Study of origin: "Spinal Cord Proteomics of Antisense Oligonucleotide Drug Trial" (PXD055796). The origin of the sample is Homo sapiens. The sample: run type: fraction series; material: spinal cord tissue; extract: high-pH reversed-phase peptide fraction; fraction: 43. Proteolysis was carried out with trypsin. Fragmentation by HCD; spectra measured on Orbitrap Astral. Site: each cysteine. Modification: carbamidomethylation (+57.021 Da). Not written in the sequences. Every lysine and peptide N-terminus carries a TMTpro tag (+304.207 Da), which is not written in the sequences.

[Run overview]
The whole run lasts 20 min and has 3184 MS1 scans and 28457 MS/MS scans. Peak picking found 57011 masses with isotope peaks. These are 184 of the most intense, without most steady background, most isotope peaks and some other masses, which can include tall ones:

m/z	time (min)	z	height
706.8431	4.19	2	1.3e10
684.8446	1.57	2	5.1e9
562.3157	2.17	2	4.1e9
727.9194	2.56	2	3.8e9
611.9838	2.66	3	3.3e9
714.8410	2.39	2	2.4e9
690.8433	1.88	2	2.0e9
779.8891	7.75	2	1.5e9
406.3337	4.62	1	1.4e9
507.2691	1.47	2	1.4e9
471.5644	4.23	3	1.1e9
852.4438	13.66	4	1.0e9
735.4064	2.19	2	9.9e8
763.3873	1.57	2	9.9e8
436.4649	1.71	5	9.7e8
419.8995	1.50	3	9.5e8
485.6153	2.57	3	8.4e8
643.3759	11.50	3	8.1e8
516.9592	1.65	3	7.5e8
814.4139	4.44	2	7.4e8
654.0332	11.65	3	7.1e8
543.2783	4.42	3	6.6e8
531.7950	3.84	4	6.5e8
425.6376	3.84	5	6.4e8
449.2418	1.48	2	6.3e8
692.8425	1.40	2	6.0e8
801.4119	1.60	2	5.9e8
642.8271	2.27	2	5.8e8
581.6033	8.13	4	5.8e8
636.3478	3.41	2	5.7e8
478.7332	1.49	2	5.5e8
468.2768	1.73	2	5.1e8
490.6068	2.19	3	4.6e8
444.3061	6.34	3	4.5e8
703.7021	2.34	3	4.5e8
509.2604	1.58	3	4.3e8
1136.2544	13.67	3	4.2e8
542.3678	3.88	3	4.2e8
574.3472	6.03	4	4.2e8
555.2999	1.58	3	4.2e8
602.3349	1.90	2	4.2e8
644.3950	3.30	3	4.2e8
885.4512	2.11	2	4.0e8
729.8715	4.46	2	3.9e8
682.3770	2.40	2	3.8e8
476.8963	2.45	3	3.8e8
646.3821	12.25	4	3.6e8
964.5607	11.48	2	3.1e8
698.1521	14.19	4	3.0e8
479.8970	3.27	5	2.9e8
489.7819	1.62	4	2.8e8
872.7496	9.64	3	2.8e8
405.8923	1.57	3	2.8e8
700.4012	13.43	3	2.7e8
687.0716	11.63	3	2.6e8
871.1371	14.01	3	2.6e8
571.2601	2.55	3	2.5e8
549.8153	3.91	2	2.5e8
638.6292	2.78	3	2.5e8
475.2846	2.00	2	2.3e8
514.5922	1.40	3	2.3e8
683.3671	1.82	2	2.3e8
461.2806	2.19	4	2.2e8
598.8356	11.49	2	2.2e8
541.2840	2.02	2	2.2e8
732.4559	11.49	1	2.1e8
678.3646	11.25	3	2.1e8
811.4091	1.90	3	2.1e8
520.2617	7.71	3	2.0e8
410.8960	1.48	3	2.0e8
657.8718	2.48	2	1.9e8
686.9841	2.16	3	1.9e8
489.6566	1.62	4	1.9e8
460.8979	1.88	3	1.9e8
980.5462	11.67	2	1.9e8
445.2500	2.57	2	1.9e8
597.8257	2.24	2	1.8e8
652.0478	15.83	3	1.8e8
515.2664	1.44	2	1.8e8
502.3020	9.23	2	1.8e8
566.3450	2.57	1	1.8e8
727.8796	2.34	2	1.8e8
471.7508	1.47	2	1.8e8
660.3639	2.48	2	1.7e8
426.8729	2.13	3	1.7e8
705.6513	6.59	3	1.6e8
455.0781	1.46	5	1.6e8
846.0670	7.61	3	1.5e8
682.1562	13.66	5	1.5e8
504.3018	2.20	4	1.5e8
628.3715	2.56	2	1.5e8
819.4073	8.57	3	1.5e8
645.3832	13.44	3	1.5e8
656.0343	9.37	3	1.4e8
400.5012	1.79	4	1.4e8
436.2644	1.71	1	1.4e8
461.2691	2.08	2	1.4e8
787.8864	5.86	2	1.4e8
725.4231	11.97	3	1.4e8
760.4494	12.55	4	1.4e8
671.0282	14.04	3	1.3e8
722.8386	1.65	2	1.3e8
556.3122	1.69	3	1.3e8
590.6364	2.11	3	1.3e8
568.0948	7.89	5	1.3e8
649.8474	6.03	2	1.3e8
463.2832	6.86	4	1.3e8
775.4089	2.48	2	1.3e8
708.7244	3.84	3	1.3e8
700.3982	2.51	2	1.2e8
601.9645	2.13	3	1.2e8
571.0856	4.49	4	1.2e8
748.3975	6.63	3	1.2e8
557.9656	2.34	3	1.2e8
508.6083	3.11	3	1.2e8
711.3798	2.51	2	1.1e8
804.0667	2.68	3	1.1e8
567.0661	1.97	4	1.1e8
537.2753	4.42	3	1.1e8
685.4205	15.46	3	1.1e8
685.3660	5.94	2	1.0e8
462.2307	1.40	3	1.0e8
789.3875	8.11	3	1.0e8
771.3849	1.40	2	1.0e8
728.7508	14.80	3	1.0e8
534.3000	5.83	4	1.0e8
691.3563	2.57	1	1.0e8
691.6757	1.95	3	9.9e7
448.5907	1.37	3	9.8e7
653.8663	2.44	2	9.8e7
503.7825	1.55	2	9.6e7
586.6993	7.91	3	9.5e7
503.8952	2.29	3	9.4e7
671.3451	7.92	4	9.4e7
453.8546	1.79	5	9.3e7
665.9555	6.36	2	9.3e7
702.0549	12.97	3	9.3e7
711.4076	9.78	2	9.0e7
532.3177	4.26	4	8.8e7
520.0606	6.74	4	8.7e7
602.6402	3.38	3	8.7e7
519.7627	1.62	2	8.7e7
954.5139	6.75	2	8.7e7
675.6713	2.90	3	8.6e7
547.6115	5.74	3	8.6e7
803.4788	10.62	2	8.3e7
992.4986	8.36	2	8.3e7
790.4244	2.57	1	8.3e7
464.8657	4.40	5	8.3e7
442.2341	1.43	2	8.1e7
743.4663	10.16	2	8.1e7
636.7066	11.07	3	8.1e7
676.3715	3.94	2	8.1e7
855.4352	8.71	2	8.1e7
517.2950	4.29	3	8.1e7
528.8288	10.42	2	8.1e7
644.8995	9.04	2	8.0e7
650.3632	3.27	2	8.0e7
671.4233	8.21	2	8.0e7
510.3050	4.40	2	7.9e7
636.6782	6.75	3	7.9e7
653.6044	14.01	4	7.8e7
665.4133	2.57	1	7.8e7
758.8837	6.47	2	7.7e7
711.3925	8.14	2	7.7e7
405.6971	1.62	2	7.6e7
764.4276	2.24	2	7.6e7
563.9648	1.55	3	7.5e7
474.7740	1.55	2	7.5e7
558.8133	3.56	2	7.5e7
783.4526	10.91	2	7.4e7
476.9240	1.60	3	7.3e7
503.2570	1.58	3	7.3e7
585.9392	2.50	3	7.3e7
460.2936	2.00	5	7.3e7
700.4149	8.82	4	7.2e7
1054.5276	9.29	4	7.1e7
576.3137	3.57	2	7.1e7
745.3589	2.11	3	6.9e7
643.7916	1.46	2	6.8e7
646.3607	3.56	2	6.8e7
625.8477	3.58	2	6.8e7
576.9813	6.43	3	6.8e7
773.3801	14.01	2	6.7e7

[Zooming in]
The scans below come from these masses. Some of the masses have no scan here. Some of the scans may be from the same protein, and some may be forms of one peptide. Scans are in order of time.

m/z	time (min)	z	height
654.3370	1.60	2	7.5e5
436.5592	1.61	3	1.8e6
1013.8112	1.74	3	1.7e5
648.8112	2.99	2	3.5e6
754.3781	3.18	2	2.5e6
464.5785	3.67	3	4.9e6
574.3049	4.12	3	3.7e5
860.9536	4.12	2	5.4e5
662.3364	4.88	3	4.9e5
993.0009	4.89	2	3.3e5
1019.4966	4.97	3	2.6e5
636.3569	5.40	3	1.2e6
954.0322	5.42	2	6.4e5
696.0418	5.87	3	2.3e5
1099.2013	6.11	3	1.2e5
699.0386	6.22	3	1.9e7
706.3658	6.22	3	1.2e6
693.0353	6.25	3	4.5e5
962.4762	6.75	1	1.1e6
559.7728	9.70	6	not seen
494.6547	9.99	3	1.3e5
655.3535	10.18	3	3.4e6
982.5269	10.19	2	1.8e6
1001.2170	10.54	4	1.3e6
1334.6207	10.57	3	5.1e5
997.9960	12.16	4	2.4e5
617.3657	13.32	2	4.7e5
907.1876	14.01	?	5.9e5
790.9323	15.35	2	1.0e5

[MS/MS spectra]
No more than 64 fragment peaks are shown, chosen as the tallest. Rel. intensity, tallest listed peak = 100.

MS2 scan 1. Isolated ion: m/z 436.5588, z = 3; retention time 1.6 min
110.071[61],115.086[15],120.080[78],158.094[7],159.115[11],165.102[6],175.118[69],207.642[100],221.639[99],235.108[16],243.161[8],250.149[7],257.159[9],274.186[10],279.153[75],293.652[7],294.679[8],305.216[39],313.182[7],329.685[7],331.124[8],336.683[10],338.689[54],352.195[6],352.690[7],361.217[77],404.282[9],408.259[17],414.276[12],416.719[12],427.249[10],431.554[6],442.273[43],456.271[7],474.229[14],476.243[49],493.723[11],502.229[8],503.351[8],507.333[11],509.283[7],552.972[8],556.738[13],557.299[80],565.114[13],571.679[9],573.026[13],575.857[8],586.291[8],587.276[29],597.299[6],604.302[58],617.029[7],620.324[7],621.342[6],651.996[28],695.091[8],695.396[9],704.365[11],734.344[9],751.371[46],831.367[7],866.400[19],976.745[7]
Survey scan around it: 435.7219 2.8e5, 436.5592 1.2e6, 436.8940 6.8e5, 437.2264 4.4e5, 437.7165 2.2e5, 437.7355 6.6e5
Marked peaks:
  221.639 b1²⁺
  557.299 b2
  120.080 immonium F
  361.217 y3
  279.153 b2²⁺
  175.118 y1
  110.071 immonium H
  604.302 y5
  476.243 y4
  751.371 y6
  442.273 b1
  305.216 intact tag
  587.276 y5-NH3
  866.400 y7
  474.229 b5²⁺
  414.276 a1
  416.719 b4²⁺
  704.365 b3
  274.186 y2
  734.344 y6-NH3
  257.159 y2-NH3
  331.124 internal QDS
  586.291 y5-H2O
  158.094 y1-NH3
  352.690 b3²⁺
  293.652 y5-H2O²⁺
Candidate: HDFQDSVR
Chance of being right: 0.99
Next best: nothing close
Source protein: Integrin alpha-1 (ITGA1, P56199)

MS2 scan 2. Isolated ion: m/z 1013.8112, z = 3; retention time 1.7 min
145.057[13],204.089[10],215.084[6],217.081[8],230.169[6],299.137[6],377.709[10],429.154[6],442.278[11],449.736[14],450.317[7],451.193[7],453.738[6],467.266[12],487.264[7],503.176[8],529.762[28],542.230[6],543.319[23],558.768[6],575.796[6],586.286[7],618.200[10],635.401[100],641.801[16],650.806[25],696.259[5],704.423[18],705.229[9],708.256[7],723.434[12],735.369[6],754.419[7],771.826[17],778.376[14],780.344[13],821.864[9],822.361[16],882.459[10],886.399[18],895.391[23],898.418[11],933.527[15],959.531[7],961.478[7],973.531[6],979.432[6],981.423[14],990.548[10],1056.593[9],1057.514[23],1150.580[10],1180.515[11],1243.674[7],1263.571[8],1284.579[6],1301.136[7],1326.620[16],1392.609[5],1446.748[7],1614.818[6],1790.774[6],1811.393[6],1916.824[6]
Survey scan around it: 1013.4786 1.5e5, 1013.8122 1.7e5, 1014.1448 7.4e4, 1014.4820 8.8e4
Marked peaks:
  635.401 y3
  650.806 b9²⁺
  1057.514 b7
  895.391 b14²⁺
  543.319 b2
  704.423 y4-H2O
  771.826 b12-NH3²⁺
  822.361 b13-NH3²⁺
  641.801 b9-H2O²⁺
  933.527 y6
  780.344 b12²⁺
  467.266 y6²⁺
  442.278 b1
  990.548 y7
  1150.580 y8
  377.709 b4²⁺
  821.864 b13-H2O²⁺
  217.081 internal DT
  487.264 y7-NH3²⁺
  586.286 b8²⁺
  754.419 b4
  429.154 internal CGPN
  575.796 y8²⁺
  973.531 y7-NH3
Candidate: HTPNTSDNEGSDTEVCGPNSPSK as its M+1 isotope
Chance of being right: 0.99
Next best: nothing close
Source protein: PDZ domain-containing protein 8 (PDZD8, Q8NEN9)

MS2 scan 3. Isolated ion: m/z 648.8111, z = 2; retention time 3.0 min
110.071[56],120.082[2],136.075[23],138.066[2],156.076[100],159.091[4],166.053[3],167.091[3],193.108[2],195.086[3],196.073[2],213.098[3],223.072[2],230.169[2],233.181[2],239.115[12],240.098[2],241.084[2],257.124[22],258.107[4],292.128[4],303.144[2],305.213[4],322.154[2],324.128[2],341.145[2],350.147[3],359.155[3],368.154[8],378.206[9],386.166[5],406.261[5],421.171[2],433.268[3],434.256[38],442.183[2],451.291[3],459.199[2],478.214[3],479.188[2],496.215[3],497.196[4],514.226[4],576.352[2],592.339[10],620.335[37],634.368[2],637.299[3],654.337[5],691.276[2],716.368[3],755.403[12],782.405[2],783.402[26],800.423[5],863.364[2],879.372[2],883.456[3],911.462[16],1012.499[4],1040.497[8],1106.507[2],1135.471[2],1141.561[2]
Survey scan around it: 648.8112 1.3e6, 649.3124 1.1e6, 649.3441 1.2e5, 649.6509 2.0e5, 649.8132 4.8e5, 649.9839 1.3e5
Marked peaks:
  156.076 y1
  110.071 immonium H
  434.256 b1
  620.335 b2
  783.402 b3
  136.075 immonium Y
  257.124 y2
  911.462 b4
  239.115 y2-H2O
  755.403 a3
  592.339 a2
  368.154 y3-H2O
  1040.497 b5
  406.261 a1
  386.166 y3
  258.107 internal QE
  1012.499 a5
  305.213 intact tag
  292.128 internal YQ
  159.091 immonium W
  497.196 y4-NH3
  514.226 y4
  496.215 y4-H2O
  350.147 internal WY
  883.456 a4
  359.155 internal QET
  863.364 y6
  341.145 internal QET-H2O
  240.098 internal QE-H2O
  322.154 internal WY-CO
  138.066 y1-H2O
  421.171 internal YQE
Candidate: EWYQETH
Chance of being right: 0.99
Next best: nothing close
Source protein: Microtubule-associated protein 1B (MAP1B, P46821)

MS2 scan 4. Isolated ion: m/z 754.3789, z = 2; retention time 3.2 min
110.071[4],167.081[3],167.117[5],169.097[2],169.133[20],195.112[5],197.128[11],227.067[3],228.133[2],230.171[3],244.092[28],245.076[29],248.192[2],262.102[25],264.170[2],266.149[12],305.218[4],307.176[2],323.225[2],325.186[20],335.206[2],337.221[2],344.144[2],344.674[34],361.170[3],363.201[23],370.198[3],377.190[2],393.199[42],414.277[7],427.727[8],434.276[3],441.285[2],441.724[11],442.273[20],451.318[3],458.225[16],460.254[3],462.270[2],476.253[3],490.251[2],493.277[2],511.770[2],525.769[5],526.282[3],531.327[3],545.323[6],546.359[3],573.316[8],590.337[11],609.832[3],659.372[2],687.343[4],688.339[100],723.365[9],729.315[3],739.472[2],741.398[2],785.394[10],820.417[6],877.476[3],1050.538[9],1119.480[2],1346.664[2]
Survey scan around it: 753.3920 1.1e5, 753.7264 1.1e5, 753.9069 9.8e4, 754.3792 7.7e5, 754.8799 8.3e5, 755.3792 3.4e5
Marked peaks:
  688.339 b3
  245.076 y2-NH3
  244.092 y2-H2O
  262.102 y2
  363.201 internal PPPA
  442.273 b1
  169.133 internal PV-CO
  325.186 internal PVQ
  458.225 y4
  266.149 internal PPA
  441.724 b5²⁺
  197.128 internal PV
  785.394 b4
  1050.538 b7
  723.365 y7
  573.316 b2
  414.277 a1
  820.417 y8
  195.112 internal PP
  525.769 b7²⁺
  167.117 internal PP-CO
  110.071 immonium H
  361.170 y3
  460.254 internal PPPAP
  228.133 internal VQ
  169.097 internal PA
  344.144 y3-NH3
  462.270 internal PPAPV
  490.251 b6²⁺
  493.277 internal PAPVQ
Candidate: HMDPPPAPVQD
Chance of being right: 0.99
Next best: nothing close
Source protein: Microtubule-associated protein 1B (MAP1B, P46821)

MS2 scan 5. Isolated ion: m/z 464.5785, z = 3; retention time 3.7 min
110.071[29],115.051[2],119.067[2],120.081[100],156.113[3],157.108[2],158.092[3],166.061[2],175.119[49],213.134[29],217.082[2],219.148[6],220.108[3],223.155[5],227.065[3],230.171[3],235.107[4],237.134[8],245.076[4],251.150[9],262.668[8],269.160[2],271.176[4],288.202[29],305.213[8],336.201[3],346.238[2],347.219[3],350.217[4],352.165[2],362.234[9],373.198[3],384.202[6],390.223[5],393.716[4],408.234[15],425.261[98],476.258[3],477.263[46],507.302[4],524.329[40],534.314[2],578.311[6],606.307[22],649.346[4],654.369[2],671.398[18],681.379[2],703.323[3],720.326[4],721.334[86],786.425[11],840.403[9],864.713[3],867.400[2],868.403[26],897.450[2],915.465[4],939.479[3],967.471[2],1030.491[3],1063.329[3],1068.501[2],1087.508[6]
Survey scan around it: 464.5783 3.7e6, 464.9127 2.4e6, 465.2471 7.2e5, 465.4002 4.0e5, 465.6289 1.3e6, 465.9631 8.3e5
Marked peaks: no ion series assigned
Candidate: no confident match

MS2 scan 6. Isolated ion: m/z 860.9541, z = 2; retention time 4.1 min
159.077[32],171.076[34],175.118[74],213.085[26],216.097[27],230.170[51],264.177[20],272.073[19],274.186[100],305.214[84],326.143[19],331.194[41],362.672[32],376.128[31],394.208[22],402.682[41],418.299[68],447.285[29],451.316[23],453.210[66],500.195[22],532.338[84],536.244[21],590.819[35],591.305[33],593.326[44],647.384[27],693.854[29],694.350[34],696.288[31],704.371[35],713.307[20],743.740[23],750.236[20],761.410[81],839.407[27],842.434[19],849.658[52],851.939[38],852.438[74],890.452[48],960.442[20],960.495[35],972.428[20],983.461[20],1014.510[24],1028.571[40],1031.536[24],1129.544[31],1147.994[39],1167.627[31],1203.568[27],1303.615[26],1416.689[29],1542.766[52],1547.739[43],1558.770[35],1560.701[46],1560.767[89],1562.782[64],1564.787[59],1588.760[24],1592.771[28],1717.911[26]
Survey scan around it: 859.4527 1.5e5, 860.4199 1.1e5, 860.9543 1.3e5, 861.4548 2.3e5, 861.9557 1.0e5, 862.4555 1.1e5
Marked peaks:
  274.186 y2
  305.214 intact tag
  532.338 b2
  761.410 y7
  852.438 prec-NH3²⁺
  175.118 y1
  418.299 b1
  890.452 y8
  851.939 prec-H2O²⁺
  960.495 b6
  591.305 y5
  1303.615 y12
  1031.536 b7
  1014.510 b7-NH3
  500.195 internal PSDEA
Candidate: INPSDEAVSTEVR
Chance of being right: 0.99
Next best: nothing close
Source protein: Microtubule-associated protein 1B (MAP1B, P46821)

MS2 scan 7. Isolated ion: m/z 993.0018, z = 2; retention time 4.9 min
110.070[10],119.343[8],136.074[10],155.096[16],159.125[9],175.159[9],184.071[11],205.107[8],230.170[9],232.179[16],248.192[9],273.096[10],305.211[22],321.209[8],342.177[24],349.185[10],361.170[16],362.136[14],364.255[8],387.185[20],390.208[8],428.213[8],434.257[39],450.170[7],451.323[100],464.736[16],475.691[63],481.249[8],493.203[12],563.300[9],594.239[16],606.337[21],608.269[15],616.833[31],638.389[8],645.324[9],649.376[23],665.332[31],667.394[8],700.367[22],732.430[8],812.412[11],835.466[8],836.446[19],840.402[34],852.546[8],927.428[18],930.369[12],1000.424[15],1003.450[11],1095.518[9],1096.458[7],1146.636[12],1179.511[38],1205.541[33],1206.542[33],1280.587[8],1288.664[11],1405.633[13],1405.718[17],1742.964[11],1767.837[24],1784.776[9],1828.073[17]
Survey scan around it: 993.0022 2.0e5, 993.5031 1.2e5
Marked peaks:
  451.323 y1
  434.257 b1
  840.402 b5
  1206.542 b8 iso1
  1205.541 b8
  649.376 y3-H2O
  927.428 b6
  1405.633 b10
  812.412 a5
  136.074 immonium Y
  563.300 b2
  667.394 y3
Candidate: EEGGYSYDISEK
Chance of being right: 0.99
Next best: nothing close
Source protein: Microtubule-associated protein 1B (MAP1B, P46821)

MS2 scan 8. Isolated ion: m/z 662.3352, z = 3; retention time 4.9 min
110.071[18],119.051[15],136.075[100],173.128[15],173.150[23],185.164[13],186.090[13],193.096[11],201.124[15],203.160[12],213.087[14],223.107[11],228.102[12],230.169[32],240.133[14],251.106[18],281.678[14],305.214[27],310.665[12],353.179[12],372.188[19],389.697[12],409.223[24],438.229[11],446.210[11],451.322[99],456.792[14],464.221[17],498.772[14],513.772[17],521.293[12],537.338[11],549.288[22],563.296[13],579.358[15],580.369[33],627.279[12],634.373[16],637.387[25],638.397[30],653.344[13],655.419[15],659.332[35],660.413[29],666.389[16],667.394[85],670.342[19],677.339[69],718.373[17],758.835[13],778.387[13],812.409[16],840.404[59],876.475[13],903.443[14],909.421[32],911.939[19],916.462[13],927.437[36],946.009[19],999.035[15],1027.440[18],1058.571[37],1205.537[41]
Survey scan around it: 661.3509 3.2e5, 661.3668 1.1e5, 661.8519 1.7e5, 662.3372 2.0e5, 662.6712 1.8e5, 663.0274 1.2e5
Same neutral mass as scan 7, in a different charge state and at about the same time. Shared peaks include scan 7's b2, b5, b6, b8, y1 and y3.
Marked peaks:
  136.075 immonium Y
  451.322 y1
  667.394 y3
  677.339 b4
  840.404 b5
  1205.537 b8
  1058.571 y6
  927.437 b6
  659.332 b4-H2O
  580.369 y2
  909.421 b6-H2O
  305.214 intact tag
  812.409 a5
  173.128 internal IS-CO
  201.124 internal IS
  281.678 y2-H2O²⁺
  563.296 b2
Candidate: EEGGYSYDISEK
Chance of being right: 0.99
Next best: nothing close
Source protein: Microtubule-associated protein 1B (MAP1B, P46821)

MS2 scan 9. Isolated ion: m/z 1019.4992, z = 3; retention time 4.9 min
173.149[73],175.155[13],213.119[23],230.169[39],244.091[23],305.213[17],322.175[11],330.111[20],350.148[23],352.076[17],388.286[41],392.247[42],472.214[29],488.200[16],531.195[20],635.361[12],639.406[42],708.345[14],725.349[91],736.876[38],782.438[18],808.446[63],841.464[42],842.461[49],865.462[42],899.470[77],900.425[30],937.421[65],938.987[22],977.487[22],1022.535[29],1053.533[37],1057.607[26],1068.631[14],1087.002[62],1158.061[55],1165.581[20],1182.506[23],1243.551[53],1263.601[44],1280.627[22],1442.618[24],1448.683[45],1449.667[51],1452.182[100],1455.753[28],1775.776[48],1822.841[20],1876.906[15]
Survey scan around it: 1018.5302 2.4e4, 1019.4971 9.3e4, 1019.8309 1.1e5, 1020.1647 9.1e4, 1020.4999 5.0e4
Marked peaks:
  725.349 b4
  937.421 b6
  1158.061 y15-NH3²⁺
  392.247 b1
  865.462 y10²⁺
  639.406 y3
  841.464 y5
  1053.533 y7
  1442.618 b10
  938.987 y11²⁺
Candidate: SMSDPDQDFDKEPDSDSTK
Chance of being right: 0.95
Next best: nothing close
Source protein: Serine/threonine-protein kinase MRCK beta (CDC42BPB, Q9Y5S2)

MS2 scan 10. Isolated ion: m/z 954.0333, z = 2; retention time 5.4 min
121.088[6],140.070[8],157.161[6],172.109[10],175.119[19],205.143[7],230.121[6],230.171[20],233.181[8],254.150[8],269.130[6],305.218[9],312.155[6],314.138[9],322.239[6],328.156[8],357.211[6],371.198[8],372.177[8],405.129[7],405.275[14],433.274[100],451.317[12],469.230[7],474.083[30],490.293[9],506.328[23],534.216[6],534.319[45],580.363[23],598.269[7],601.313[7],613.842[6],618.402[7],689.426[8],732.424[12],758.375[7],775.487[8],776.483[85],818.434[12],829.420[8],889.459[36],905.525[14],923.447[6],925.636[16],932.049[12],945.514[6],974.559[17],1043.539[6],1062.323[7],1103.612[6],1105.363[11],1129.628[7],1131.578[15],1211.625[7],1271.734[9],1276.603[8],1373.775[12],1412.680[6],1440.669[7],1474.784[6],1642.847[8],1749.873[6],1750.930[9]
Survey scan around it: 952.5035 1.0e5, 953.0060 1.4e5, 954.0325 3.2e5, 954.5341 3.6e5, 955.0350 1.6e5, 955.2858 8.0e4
Marked peaks:
  433.274 b1
  776.483 y4
  534.319 b2
  889.459 b5
  506.328 a2
  580.363 y2
  1131.578 b7
  905.525 y5
  405.275 a1
  451.317 y1
  372.177 internal EEL
  1211.625 b8-NH3
  598.269 internal PEELE
  1129.628 y7-H2O
  469.230 internal PEEL
  945.514 prec-NH3²⁺
  1474.784 y10
Candidate: QTPEELEPVEK
Chance of being right: 0.99
Next best: nothing close
Source protein: Microtubule-associated protein 1B (MAP1B, P46821)

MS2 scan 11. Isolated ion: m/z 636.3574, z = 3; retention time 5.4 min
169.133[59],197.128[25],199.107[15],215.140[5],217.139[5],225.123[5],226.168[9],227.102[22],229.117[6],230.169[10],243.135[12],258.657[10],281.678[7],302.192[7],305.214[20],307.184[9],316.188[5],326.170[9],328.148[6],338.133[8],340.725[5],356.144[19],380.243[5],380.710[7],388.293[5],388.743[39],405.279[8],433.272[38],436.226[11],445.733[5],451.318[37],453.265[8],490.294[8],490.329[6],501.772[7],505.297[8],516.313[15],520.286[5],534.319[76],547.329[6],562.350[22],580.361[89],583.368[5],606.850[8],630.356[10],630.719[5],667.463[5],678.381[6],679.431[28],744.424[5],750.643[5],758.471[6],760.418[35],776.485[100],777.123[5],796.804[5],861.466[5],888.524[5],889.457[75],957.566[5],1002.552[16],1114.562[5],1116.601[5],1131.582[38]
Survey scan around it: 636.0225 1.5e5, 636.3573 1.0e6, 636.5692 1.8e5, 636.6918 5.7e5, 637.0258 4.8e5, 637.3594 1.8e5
The same neutral mass as scan 10, in a different charge state and at about the same time. The peaks in common include that scan's b1, b2, b5, b7, y1, y2 and y4.
Marked peaks:
  776.485 y4
  580.361 y2
  534.319 b2
  889.457 b5
  169.133 internal PV-CO
  388.743 y4²⁺
  1131.582 b7
  433.272 b1
  451.318 y1
  760.418 b4
  679.431 y3
  197.128 internal PV
  562.350 y2-H2O
  227.102 internal PE
  305.214 intact tag
  356.144 internal PEE
  1002.552 b6
  516.313 b2-H2O
  199.107 internal TP
  243.135 internal EL
  630.356 prec-H2O³⁺
  326.170 internal EPV
  405.279 a1
  453.265 y5²⁺
  338.133 internal PEE-H2O
  281.678 y2-H2O²⁺
  758.471 y4-H2O
  328.148 internal TPE
  229.117 internal VE
  215.140 internal EL-CO
  861.466 a5
  225.123 internal EL-H2O
  1114.562 b7-NH3
Candidate: QTPEELEPVEK
Chance of being right: 0.99
Next best: nothing close
Source protein: Microtubule-associated protein 1B (MAP1B, P46821)

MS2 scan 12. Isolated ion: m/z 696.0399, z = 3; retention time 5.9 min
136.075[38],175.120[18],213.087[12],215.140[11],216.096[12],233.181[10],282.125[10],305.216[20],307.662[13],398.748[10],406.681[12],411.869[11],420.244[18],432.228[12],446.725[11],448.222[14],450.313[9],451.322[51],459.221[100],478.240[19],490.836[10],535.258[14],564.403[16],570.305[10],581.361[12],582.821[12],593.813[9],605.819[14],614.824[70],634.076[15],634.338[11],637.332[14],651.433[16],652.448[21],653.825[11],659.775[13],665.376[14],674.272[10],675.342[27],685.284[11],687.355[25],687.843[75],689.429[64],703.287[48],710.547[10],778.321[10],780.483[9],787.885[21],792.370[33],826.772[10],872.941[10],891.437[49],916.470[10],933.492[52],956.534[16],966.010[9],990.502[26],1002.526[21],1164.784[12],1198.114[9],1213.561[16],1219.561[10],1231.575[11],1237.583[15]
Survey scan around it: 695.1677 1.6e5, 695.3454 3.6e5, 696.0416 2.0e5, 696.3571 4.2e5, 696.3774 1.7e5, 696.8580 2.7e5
Marked peaks:
  451.322 y1
  891.437 b5
  792.370 b4
  990.502 b6
  305.216 intact tag
  420.244 b1
  564.403 y2
  651.433 y3
  780.483 y4
Candidate: DQEDVVSQTESLK
Chance of being right: 0.99
Next best: nothing close
Source protein: Msx2-interacting protein (SPEN, Q96T58)

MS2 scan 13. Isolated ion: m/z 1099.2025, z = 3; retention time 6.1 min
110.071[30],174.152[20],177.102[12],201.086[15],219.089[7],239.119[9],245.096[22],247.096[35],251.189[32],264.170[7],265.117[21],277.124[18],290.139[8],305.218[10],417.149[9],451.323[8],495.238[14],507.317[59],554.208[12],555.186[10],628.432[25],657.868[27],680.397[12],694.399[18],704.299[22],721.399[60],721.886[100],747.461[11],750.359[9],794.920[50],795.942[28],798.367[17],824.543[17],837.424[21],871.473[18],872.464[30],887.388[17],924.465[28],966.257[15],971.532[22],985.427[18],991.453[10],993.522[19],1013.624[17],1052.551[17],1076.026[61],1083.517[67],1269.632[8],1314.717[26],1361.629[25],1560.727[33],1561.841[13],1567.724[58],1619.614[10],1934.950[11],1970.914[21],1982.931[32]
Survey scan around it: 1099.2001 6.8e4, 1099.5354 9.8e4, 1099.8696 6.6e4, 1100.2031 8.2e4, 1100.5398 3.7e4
Marked peaks:
  721.886 b8²⁺
  1076.026 b14²⁺
  507.317 b3²⁺
  872.464 y4
  924.465 b11²⁺
  657.868 b6²⁺
  1314.717 b6
  1361.629 y9
  1013.624 b3
  1934.950 b12
  991.453 y15²⁺
  451.323 y1
Candidate: KFEDEGAGFEESSETGDYEEK
Chance of being right: 0.70
Next best: nothing close
Source protein: Microtubule-associated protein 1B (MAP1B, P46821), if the peptide is right

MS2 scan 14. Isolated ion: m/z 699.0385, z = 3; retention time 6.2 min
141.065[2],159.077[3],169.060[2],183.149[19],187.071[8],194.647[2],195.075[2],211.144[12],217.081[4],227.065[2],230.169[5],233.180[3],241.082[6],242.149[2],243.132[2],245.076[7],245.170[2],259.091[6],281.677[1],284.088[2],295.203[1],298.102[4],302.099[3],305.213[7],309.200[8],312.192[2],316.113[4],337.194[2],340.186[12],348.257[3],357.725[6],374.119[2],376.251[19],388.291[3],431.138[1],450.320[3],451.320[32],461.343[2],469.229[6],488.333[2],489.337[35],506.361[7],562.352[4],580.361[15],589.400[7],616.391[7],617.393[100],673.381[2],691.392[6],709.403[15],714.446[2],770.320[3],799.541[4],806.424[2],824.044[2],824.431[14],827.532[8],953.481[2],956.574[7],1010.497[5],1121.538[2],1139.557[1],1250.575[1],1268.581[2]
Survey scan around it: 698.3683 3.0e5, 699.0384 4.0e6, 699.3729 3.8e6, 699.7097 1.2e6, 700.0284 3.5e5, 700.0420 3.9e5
Marked peaks:
  617.393 b3
  489.337 b2
  451.320 y1
  183.149 internal PL-CO
  376.251 b1
  580.361 y2
  709.403 y3
  824.431 y4
  211.144 internal PL
  340.186 internal PLE
  827.532 b5
  187.071 internal EG
  956.574 b6
  589.400 a3
  245.076 internal ED
  305.213 intact tag
  259.091 internal EE
  469.229 internal PLEE
  241.082 internal EE-H2O
  691.392 y3-H2O
  1010.497 y6
  562.352 y2-H2O
  316.113 internal EEG
  298.102 internal EEG-H2O
  217.081 internal ED-CO
  799.541 a5
  302.099 internal GED
  159.077 internal EG-CO
  348.257 a1
  714.446 b4
  169.060 internal EG-H2O
  242.149 internal LQ
  806.424 y4-H2O
  461.343 a2
  284.088 internal GED-H2O
  953.481 y5
  227.065 internal ED-H2O
  374.119 internal EDE
  1121.538 y7-H2O
  243.132 internal LE
  1268.581 y8
  281.677 y2-H2O²⁺
  1250.575 y8-H2O
  431.138 internal EGED
Candidate: ALQPLEEGEDEEK
Chance of being right: 0.99
Next best: nothing close
Source protein: Major vault protein (MVP, Q14764)

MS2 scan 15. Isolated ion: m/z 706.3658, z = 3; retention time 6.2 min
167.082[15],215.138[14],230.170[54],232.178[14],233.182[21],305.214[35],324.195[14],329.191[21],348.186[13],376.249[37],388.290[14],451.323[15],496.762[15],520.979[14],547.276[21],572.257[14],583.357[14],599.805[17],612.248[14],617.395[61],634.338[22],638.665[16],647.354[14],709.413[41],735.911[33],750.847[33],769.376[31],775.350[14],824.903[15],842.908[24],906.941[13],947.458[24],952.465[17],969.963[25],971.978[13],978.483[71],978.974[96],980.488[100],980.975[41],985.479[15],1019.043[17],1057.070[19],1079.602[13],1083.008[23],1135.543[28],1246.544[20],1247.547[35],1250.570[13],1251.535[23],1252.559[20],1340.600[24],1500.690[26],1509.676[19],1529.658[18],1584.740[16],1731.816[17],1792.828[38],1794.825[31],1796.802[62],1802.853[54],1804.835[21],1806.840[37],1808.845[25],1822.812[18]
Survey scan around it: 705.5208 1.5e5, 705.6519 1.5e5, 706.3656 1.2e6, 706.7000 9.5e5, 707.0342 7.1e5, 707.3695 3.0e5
Marked peaks: no ion series assigned
Candidate: no confident match

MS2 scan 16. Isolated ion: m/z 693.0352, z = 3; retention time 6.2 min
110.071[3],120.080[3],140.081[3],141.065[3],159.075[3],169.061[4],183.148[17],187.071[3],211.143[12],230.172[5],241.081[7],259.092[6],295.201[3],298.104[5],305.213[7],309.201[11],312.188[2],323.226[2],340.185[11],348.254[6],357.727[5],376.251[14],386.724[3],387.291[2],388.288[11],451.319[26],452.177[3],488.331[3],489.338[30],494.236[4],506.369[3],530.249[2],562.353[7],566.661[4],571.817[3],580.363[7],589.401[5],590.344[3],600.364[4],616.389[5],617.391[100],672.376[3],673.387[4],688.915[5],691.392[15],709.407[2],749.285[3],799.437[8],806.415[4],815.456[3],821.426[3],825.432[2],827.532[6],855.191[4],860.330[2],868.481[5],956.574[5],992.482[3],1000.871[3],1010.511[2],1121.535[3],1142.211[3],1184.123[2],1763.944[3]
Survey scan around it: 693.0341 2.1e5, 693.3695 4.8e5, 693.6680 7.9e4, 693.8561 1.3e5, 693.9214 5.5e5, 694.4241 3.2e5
Marked peaks: no ion series assigned
Candidate: no reliable match

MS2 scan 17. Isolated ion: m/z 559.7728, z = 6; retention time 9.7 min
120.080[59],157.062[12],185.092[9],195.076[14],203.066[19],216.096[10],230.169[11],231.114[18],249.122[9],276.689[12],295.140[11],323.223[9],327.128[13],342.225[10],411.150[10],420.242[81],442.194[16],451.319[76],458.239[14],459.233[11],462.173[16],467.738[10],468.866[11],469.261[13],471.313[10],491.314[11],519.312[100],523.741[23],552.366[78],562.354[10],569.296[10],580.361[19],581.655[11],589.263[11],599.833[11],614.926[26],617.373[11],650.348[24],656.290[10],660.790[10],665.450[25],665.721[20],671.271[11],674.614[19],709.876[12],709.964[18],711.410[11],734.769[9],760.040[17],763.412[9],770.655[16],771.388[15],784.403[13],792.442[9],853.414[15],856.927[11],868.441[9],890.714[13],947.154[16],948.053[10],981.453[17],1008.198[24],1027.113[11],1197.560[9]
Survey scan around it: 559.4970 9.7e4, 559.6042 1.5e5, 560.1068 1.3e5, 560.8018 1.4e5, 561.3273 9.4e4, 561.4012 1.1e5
Marked peaks:
  519.312 b2
  420.242 b1
  552.366 y2
  451.319 y1
  120.080 immonium F
  665.450 y3
  650.348 b3
  203.066 internal SD
  231.114 internal VM
  981.453 b6
  442.194 internal PSQE
  276.689 y2²⁺
  589.263 internal PSQEF
  491.314 a2
  216.096 internal TN
  185.092 internal SP
Candidate: DVMSDETNNEETESPSQEFVNITK as its M+2 isotope
Chance of being right: 0.85
Next best: nothing close
Source protein: Microtubule-associated protein 1B (MAP1B, P46821)

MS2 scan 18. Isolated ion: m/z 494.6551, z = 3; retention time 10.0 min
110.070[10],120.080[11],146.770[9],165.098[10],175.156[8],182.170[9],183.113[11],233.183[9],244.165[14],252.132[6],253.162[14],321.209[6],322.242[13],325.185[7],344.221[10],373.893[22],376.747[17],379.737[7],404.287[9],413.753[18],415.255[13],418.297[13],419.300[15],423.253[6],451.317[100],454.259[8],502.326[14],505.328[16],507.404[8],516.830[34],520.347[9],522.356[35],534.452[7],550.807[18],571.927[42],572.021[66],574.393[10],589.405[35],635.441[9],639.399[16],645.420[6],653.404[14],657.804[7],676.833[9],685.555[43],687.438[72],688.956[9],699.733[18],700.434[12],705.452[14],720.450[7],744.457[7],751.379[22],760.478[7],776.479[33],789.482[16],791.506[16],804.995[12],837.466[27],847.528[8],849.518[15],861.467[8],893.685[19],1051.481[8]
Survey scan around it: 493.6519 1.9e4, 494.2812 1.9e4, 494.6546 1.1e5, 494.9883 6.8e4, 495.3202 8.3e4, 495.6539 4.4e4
Marked peaks:
  451.317 y1
  687.438 b4-H2O
  522.356 y2
  776.479 b5
  505.328 b2
  705.452 b4
  635.441 y3
  847.528 b6
  760.478 y5-NH3
Candidate: SLLSAALAK
Chance of being right: 0.85
Next best: nothing close
Source protein: PDZ domain-containing protein 8 (PDZD8, Q8NEN9)

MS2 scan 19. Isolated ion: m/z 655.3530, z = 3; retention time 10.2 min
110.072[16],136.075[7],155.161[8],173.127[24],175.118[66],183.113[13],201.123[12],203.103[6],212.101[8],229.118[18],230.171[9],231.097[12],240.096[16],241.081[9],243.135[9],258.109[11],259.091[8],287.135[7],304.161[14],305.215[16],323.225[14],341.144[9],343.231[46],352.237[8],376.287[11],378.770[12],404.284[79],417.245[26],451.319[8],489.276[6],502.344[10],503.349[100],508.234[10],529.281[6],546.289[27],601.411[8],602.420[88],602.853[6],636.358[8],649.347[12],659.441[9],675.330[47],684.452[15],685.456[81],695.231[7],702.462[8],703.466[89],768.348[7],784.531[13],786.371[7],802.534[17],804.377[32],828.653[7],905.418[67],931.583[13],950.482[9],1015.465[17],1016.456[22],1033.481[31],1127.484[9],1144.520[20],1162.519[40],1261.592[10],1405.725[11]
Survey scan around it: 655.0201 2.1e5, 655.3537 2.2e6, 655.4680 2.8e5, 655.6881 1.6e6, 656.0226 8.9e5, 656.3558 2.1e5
Marked peaks:
  503.349 b2
  703.466 b4
  602.420 b3
  685.456 b4-H2O
  404.284 b1
  905.418 y7
  175.118 y1
  675.330 y5
  1162.519 y9
  804.377 y6
  1033.481 y8
  546.289 y4
  417.245 y3
  173.127 internal VT-CO
  1016.456 y8-NH3
  1144.520 y9-H2O
  229.118 internal VE
  802.534 b5
  1015.465 y8-H2O
  305.215 intact tag
  240.096 internal EQ-H2O
  304.161 y2
  784.531 b5-H2O
  931.583 b6
  183.113 internal VT-H2O
  231.097 internal TE
  649.347 prec-H2O³⁺
  201.123 internal VT
  258.109 internal EQ
  376.287 a1
  508.234 y8-H2O²⁺
  1261.592 y10
  241.081 internal EE-H2O
  243.135 internal EL
  259.091 internal EE
  287.135 y2-NH3
  786.371 y6-H2O
  203.103 internal TE-CO
Candidate: VVVTVEQTEEELER
Chance of being right: 0.99
Next best: nothing close
Source protein: Serine palmitoyltransferase 1 (SPTLC1, O15269)

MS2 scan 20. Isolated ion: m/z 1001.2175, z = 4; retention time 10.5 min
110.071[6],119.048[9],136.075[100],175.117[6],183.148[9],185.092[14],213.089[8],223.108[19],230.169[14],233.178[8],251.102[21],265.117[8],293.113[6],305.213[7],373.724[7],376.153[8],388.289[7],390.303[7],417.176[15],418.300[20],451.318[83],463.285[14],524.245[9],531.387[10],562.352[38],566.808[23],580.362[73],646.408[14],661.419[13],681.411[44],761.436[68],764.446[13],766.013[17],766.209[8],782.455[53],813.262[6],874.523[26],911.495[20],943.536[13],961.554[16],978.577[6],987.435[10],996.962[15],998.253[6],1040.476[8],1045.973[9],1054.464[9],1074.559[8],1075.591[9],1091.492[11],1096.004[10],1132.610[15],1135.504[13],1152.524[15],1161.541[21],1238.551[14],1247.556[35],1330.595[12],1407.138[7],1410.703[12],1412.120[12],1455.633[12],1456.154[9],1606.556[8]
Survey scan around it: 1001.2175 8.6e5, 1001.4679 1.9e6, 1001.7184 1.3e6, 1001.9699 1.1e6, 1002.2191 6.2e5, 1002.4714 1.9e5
Marked peaks:
  136.075 immonium Y
  451.318 y1
  580.362 y2
  761.436 b4
  782.455 y4
  681.411 y3
  562.352 y2-H2O
  1247.556 b21²⁺
  874.523 b5
  251.102 internal SY
  1161.541 b19²⁺
  911.495 y5
  418.300 b1
  223.108 internal SY-CO
  961.554 b6
  1132.610 b8
  996.962 prec-NH3⁴⁺
  1152.524 b19-H2O²⁺
  646.408 b3
  1238.551 b21-H2O²⁺
  185.092 internal PS
  764.446 y4-H2O
  943.536 b6-H2O
  1455.633 b25-H2O²⁺
  1412.120 b24-H2O²⁺
  1330.595 b23-H2O²⁺
  1410.703 b10
  1096.004 b18-H2O²⁺
  531.387 b2
  1075.591 b7
  1456.154 b25-NH3²⁺
  1045.973 b17-NH3²⁺
  1054.464 b17²⁺
  1074.559 y6
  213.089 internal DP
  265.117 internal YE-CO
  305.213 intact tag
  390.303 a1
  110.071 immonium H
  293.113 internal YE
Candidate: LLDDISNGYDDSEDGGHTLGDPSYSYETTEK
Chance of being right: 0.99
Next best: nothing close
Source protein: Microtubule-associated protein 1B (MAP1B, P46821)

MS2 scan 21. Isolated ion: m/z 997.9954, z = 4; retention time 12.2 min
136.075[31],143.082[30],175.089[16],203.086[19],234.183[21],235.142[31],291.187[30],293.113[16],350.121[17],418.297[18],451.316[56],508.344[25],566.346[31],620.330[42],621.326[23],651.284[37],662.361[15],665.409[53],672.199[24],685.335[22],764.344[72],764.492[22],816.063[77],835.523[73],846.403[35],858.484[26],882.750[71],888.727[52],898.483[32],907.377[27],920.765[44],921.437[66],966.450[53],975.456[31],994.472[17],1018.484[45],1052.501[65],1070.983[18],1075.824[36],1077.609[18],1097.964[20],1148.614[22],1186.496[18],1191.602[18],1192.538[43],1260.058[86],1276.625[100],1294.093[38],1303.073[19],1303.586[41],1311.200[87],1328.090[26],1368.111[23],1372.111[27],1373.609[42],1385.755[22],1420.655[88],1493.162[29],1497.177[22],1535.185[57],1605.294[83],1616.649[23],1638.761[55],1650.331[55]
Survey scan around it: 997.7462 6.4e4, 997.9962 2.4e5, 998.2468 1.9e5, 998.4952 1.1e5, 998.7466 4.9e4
Marked peaks:
  835.523 y5
  451.316 y1
  665.409 y3
  920.765 b18³⁺
  620.330 b3
  136.075 immonium Y
  566.346 y2
  1372.111 b18-NH3²⁺
  764.492 y4
Candidate: AEDAREEEYEPEKMEAEDYVMAVVDK as its M+1 isotope
Chance of being right: 0.90
Next best: nothing close
Source protein: Microtubule-associated protein 1B (MAP1B, P46821)

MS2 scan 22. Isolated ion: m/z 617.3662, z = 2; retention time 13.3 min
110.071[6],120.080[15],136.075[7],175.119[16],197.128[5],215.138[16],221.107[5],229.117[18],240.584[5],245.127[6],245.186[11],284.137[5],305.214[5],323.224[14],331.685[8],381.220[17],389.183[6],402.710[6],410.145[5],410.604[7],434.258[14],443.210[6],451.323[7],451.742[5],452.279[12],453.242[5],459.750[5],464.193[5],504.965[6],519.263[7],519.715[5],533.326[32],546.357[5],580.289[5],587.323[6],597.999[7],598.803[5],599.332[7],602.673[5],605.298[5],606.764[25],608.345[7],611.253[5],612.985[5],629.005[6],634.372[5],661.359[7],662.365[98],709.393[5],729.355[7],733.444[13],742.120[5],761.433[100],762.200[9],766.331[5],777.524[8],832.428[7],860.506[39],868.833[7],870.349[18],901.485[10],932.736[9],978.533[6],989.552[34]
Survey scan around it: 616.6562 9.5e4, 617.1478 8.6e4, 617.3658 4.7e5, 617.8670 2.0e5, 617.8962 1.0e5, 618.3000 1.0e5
Marked peaks:
  761.433 b4
  662.365 b3
  860.506 b5
  989.552 b6
  533.326 b2
  229.117 internal VE
  434.258 b1
  733.444 a4
  245.186 y2
  305.214 intact tag
  634.372 a3
Candidate: EVEVVEII
Chance of being right: 0.98
Next best: nothing close
Source protein: Major vault protein (MVP, Q14764)

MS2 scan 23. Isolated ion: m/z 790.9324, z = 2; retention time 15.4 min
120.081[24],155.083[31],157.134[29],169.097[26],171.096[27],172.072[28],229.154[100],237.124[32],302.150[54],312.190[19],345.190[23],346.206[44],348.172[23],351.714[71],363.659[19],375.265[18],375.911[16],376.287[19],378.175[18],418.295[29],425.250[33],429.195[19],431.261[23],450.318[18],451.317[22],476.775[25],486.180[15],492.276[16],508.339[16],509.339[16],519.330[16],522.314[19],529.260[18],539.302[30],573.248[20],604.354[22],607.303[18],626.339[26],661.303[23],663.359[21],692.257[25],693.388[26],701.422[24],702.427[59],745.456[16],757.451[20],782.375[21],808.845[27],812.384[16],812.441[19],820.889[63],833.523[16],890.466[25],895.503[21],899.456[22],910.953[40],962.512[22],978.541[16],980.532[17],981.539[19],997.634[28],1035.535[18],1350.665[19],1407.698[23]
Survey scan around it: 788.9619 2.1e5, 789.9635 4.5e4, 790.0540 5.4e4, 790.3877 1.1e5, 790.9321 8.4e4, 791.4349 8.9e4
Marked peaks: no ion series assigned
Candidate: no peptide assigned

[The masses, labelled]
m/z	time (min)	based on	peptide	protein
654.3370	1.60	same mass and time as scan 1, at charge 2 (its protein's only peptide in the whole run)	HDFQDSVR	ITGA1 (rests on one peptide)
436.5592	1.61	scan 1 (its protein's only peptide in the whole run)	HDFQDSVR	ITGA1 (rests on one peptide)
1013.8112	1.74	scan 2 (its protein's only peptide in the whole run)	HTPNTSDNEGSDTEVCGPNSPSK as its M+1 isotope	PDZD8 (rests on one peptide)
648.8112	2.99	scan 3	EWYQETH	MAP1B
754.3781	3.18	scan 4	HMDPPPAPVQD	MAP1B
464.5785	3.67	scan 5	unknown	-
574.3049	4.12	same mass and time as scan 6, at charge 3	INPSDEAVSTEVR	MAP1B
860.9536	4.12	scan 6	INPSDEAVSTEVR	MAP1B
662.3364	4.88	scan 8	EEGGYSYDISEK	MAP1B
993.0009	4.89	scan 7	EEGGYSYDISEK	MAP1B
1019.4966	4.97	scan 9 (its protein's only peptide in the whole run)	SMSDPDQDFDKEPDSDSTK	CDC42BPB (rests on one peptide)
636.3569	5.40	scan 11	QTPEELEPVEK	MAP1B
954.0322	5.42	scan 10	QTPEELEPVEK	MAP1B
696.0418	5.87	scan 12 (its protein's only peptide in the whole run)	DQEDVVSQTESLK	SPEN (rests on one peptide)
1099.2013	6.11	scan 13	KFEDEGAGFEESSETGDYEEK (uncertain)	MAP1B, if the peptide is right
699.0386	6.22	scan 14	ALQPLEEGEDEEK	MVP
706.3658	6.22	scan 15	unknown	-
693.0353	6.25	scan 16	unknown	-
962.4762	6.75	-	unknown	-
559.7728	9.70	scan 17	DVMSDETNNEETESPSQEFVNITK as its M+2 isotope	MAP1B
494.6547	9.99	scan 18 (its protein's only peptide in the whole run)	SLLSAALAK	PDZD8 (rests on one peptide)
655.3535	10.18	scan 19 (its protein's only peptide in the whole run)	VVVTVEQTEEELER	SPTLC1 (rests on one peptide)
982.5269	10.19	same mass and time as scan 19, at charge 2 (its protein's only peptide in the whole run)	VVVTVEQTEEELER	SPTLC1 (rests on one peptide)
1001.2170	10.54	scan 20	LLDDISNGYDDSEDGGHTLGDPSYSYETTEK	MAP1B
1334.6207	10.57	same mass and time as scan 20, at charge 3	LLDDISNGYDDSEDGGHTLGDPSYSYETTEK	MAP1B
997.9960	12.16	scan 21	AEDAREEEYEPEKMEAEDYVMAVVDK as its M+1 isotope	MAP1B
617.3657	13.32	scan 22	EVEVVEII	MVP
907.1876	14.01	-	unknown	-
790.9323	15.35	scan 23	unknown	-

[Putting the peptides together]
- Scans 2 and 18: 2 peptides of PDZ domain-containing protein 8 (PDZD8, Q8NEN9). These scans cover residues 970-992 and 1071-1079 of its 1154 residues.
- Scans 3, 4, 6, 7, 8, 10, 11, 17, 20 and 21: 8 peptides of Microtubule-associated protein 1B (MAP1B, P46821). These scans cover residues 113-125, 907-917, 1026-1051, 1141-1164, 1951-1962, 1983-2013, 2197-2207 and 2431-2437 of its 2468 residues. Scan 13 may belong here too.
- Scans 14 and 22: 2 peptides of Major vault protein (MVP, Q14764). These scans cover residues 156-163 and 336-348 of its 893 residues.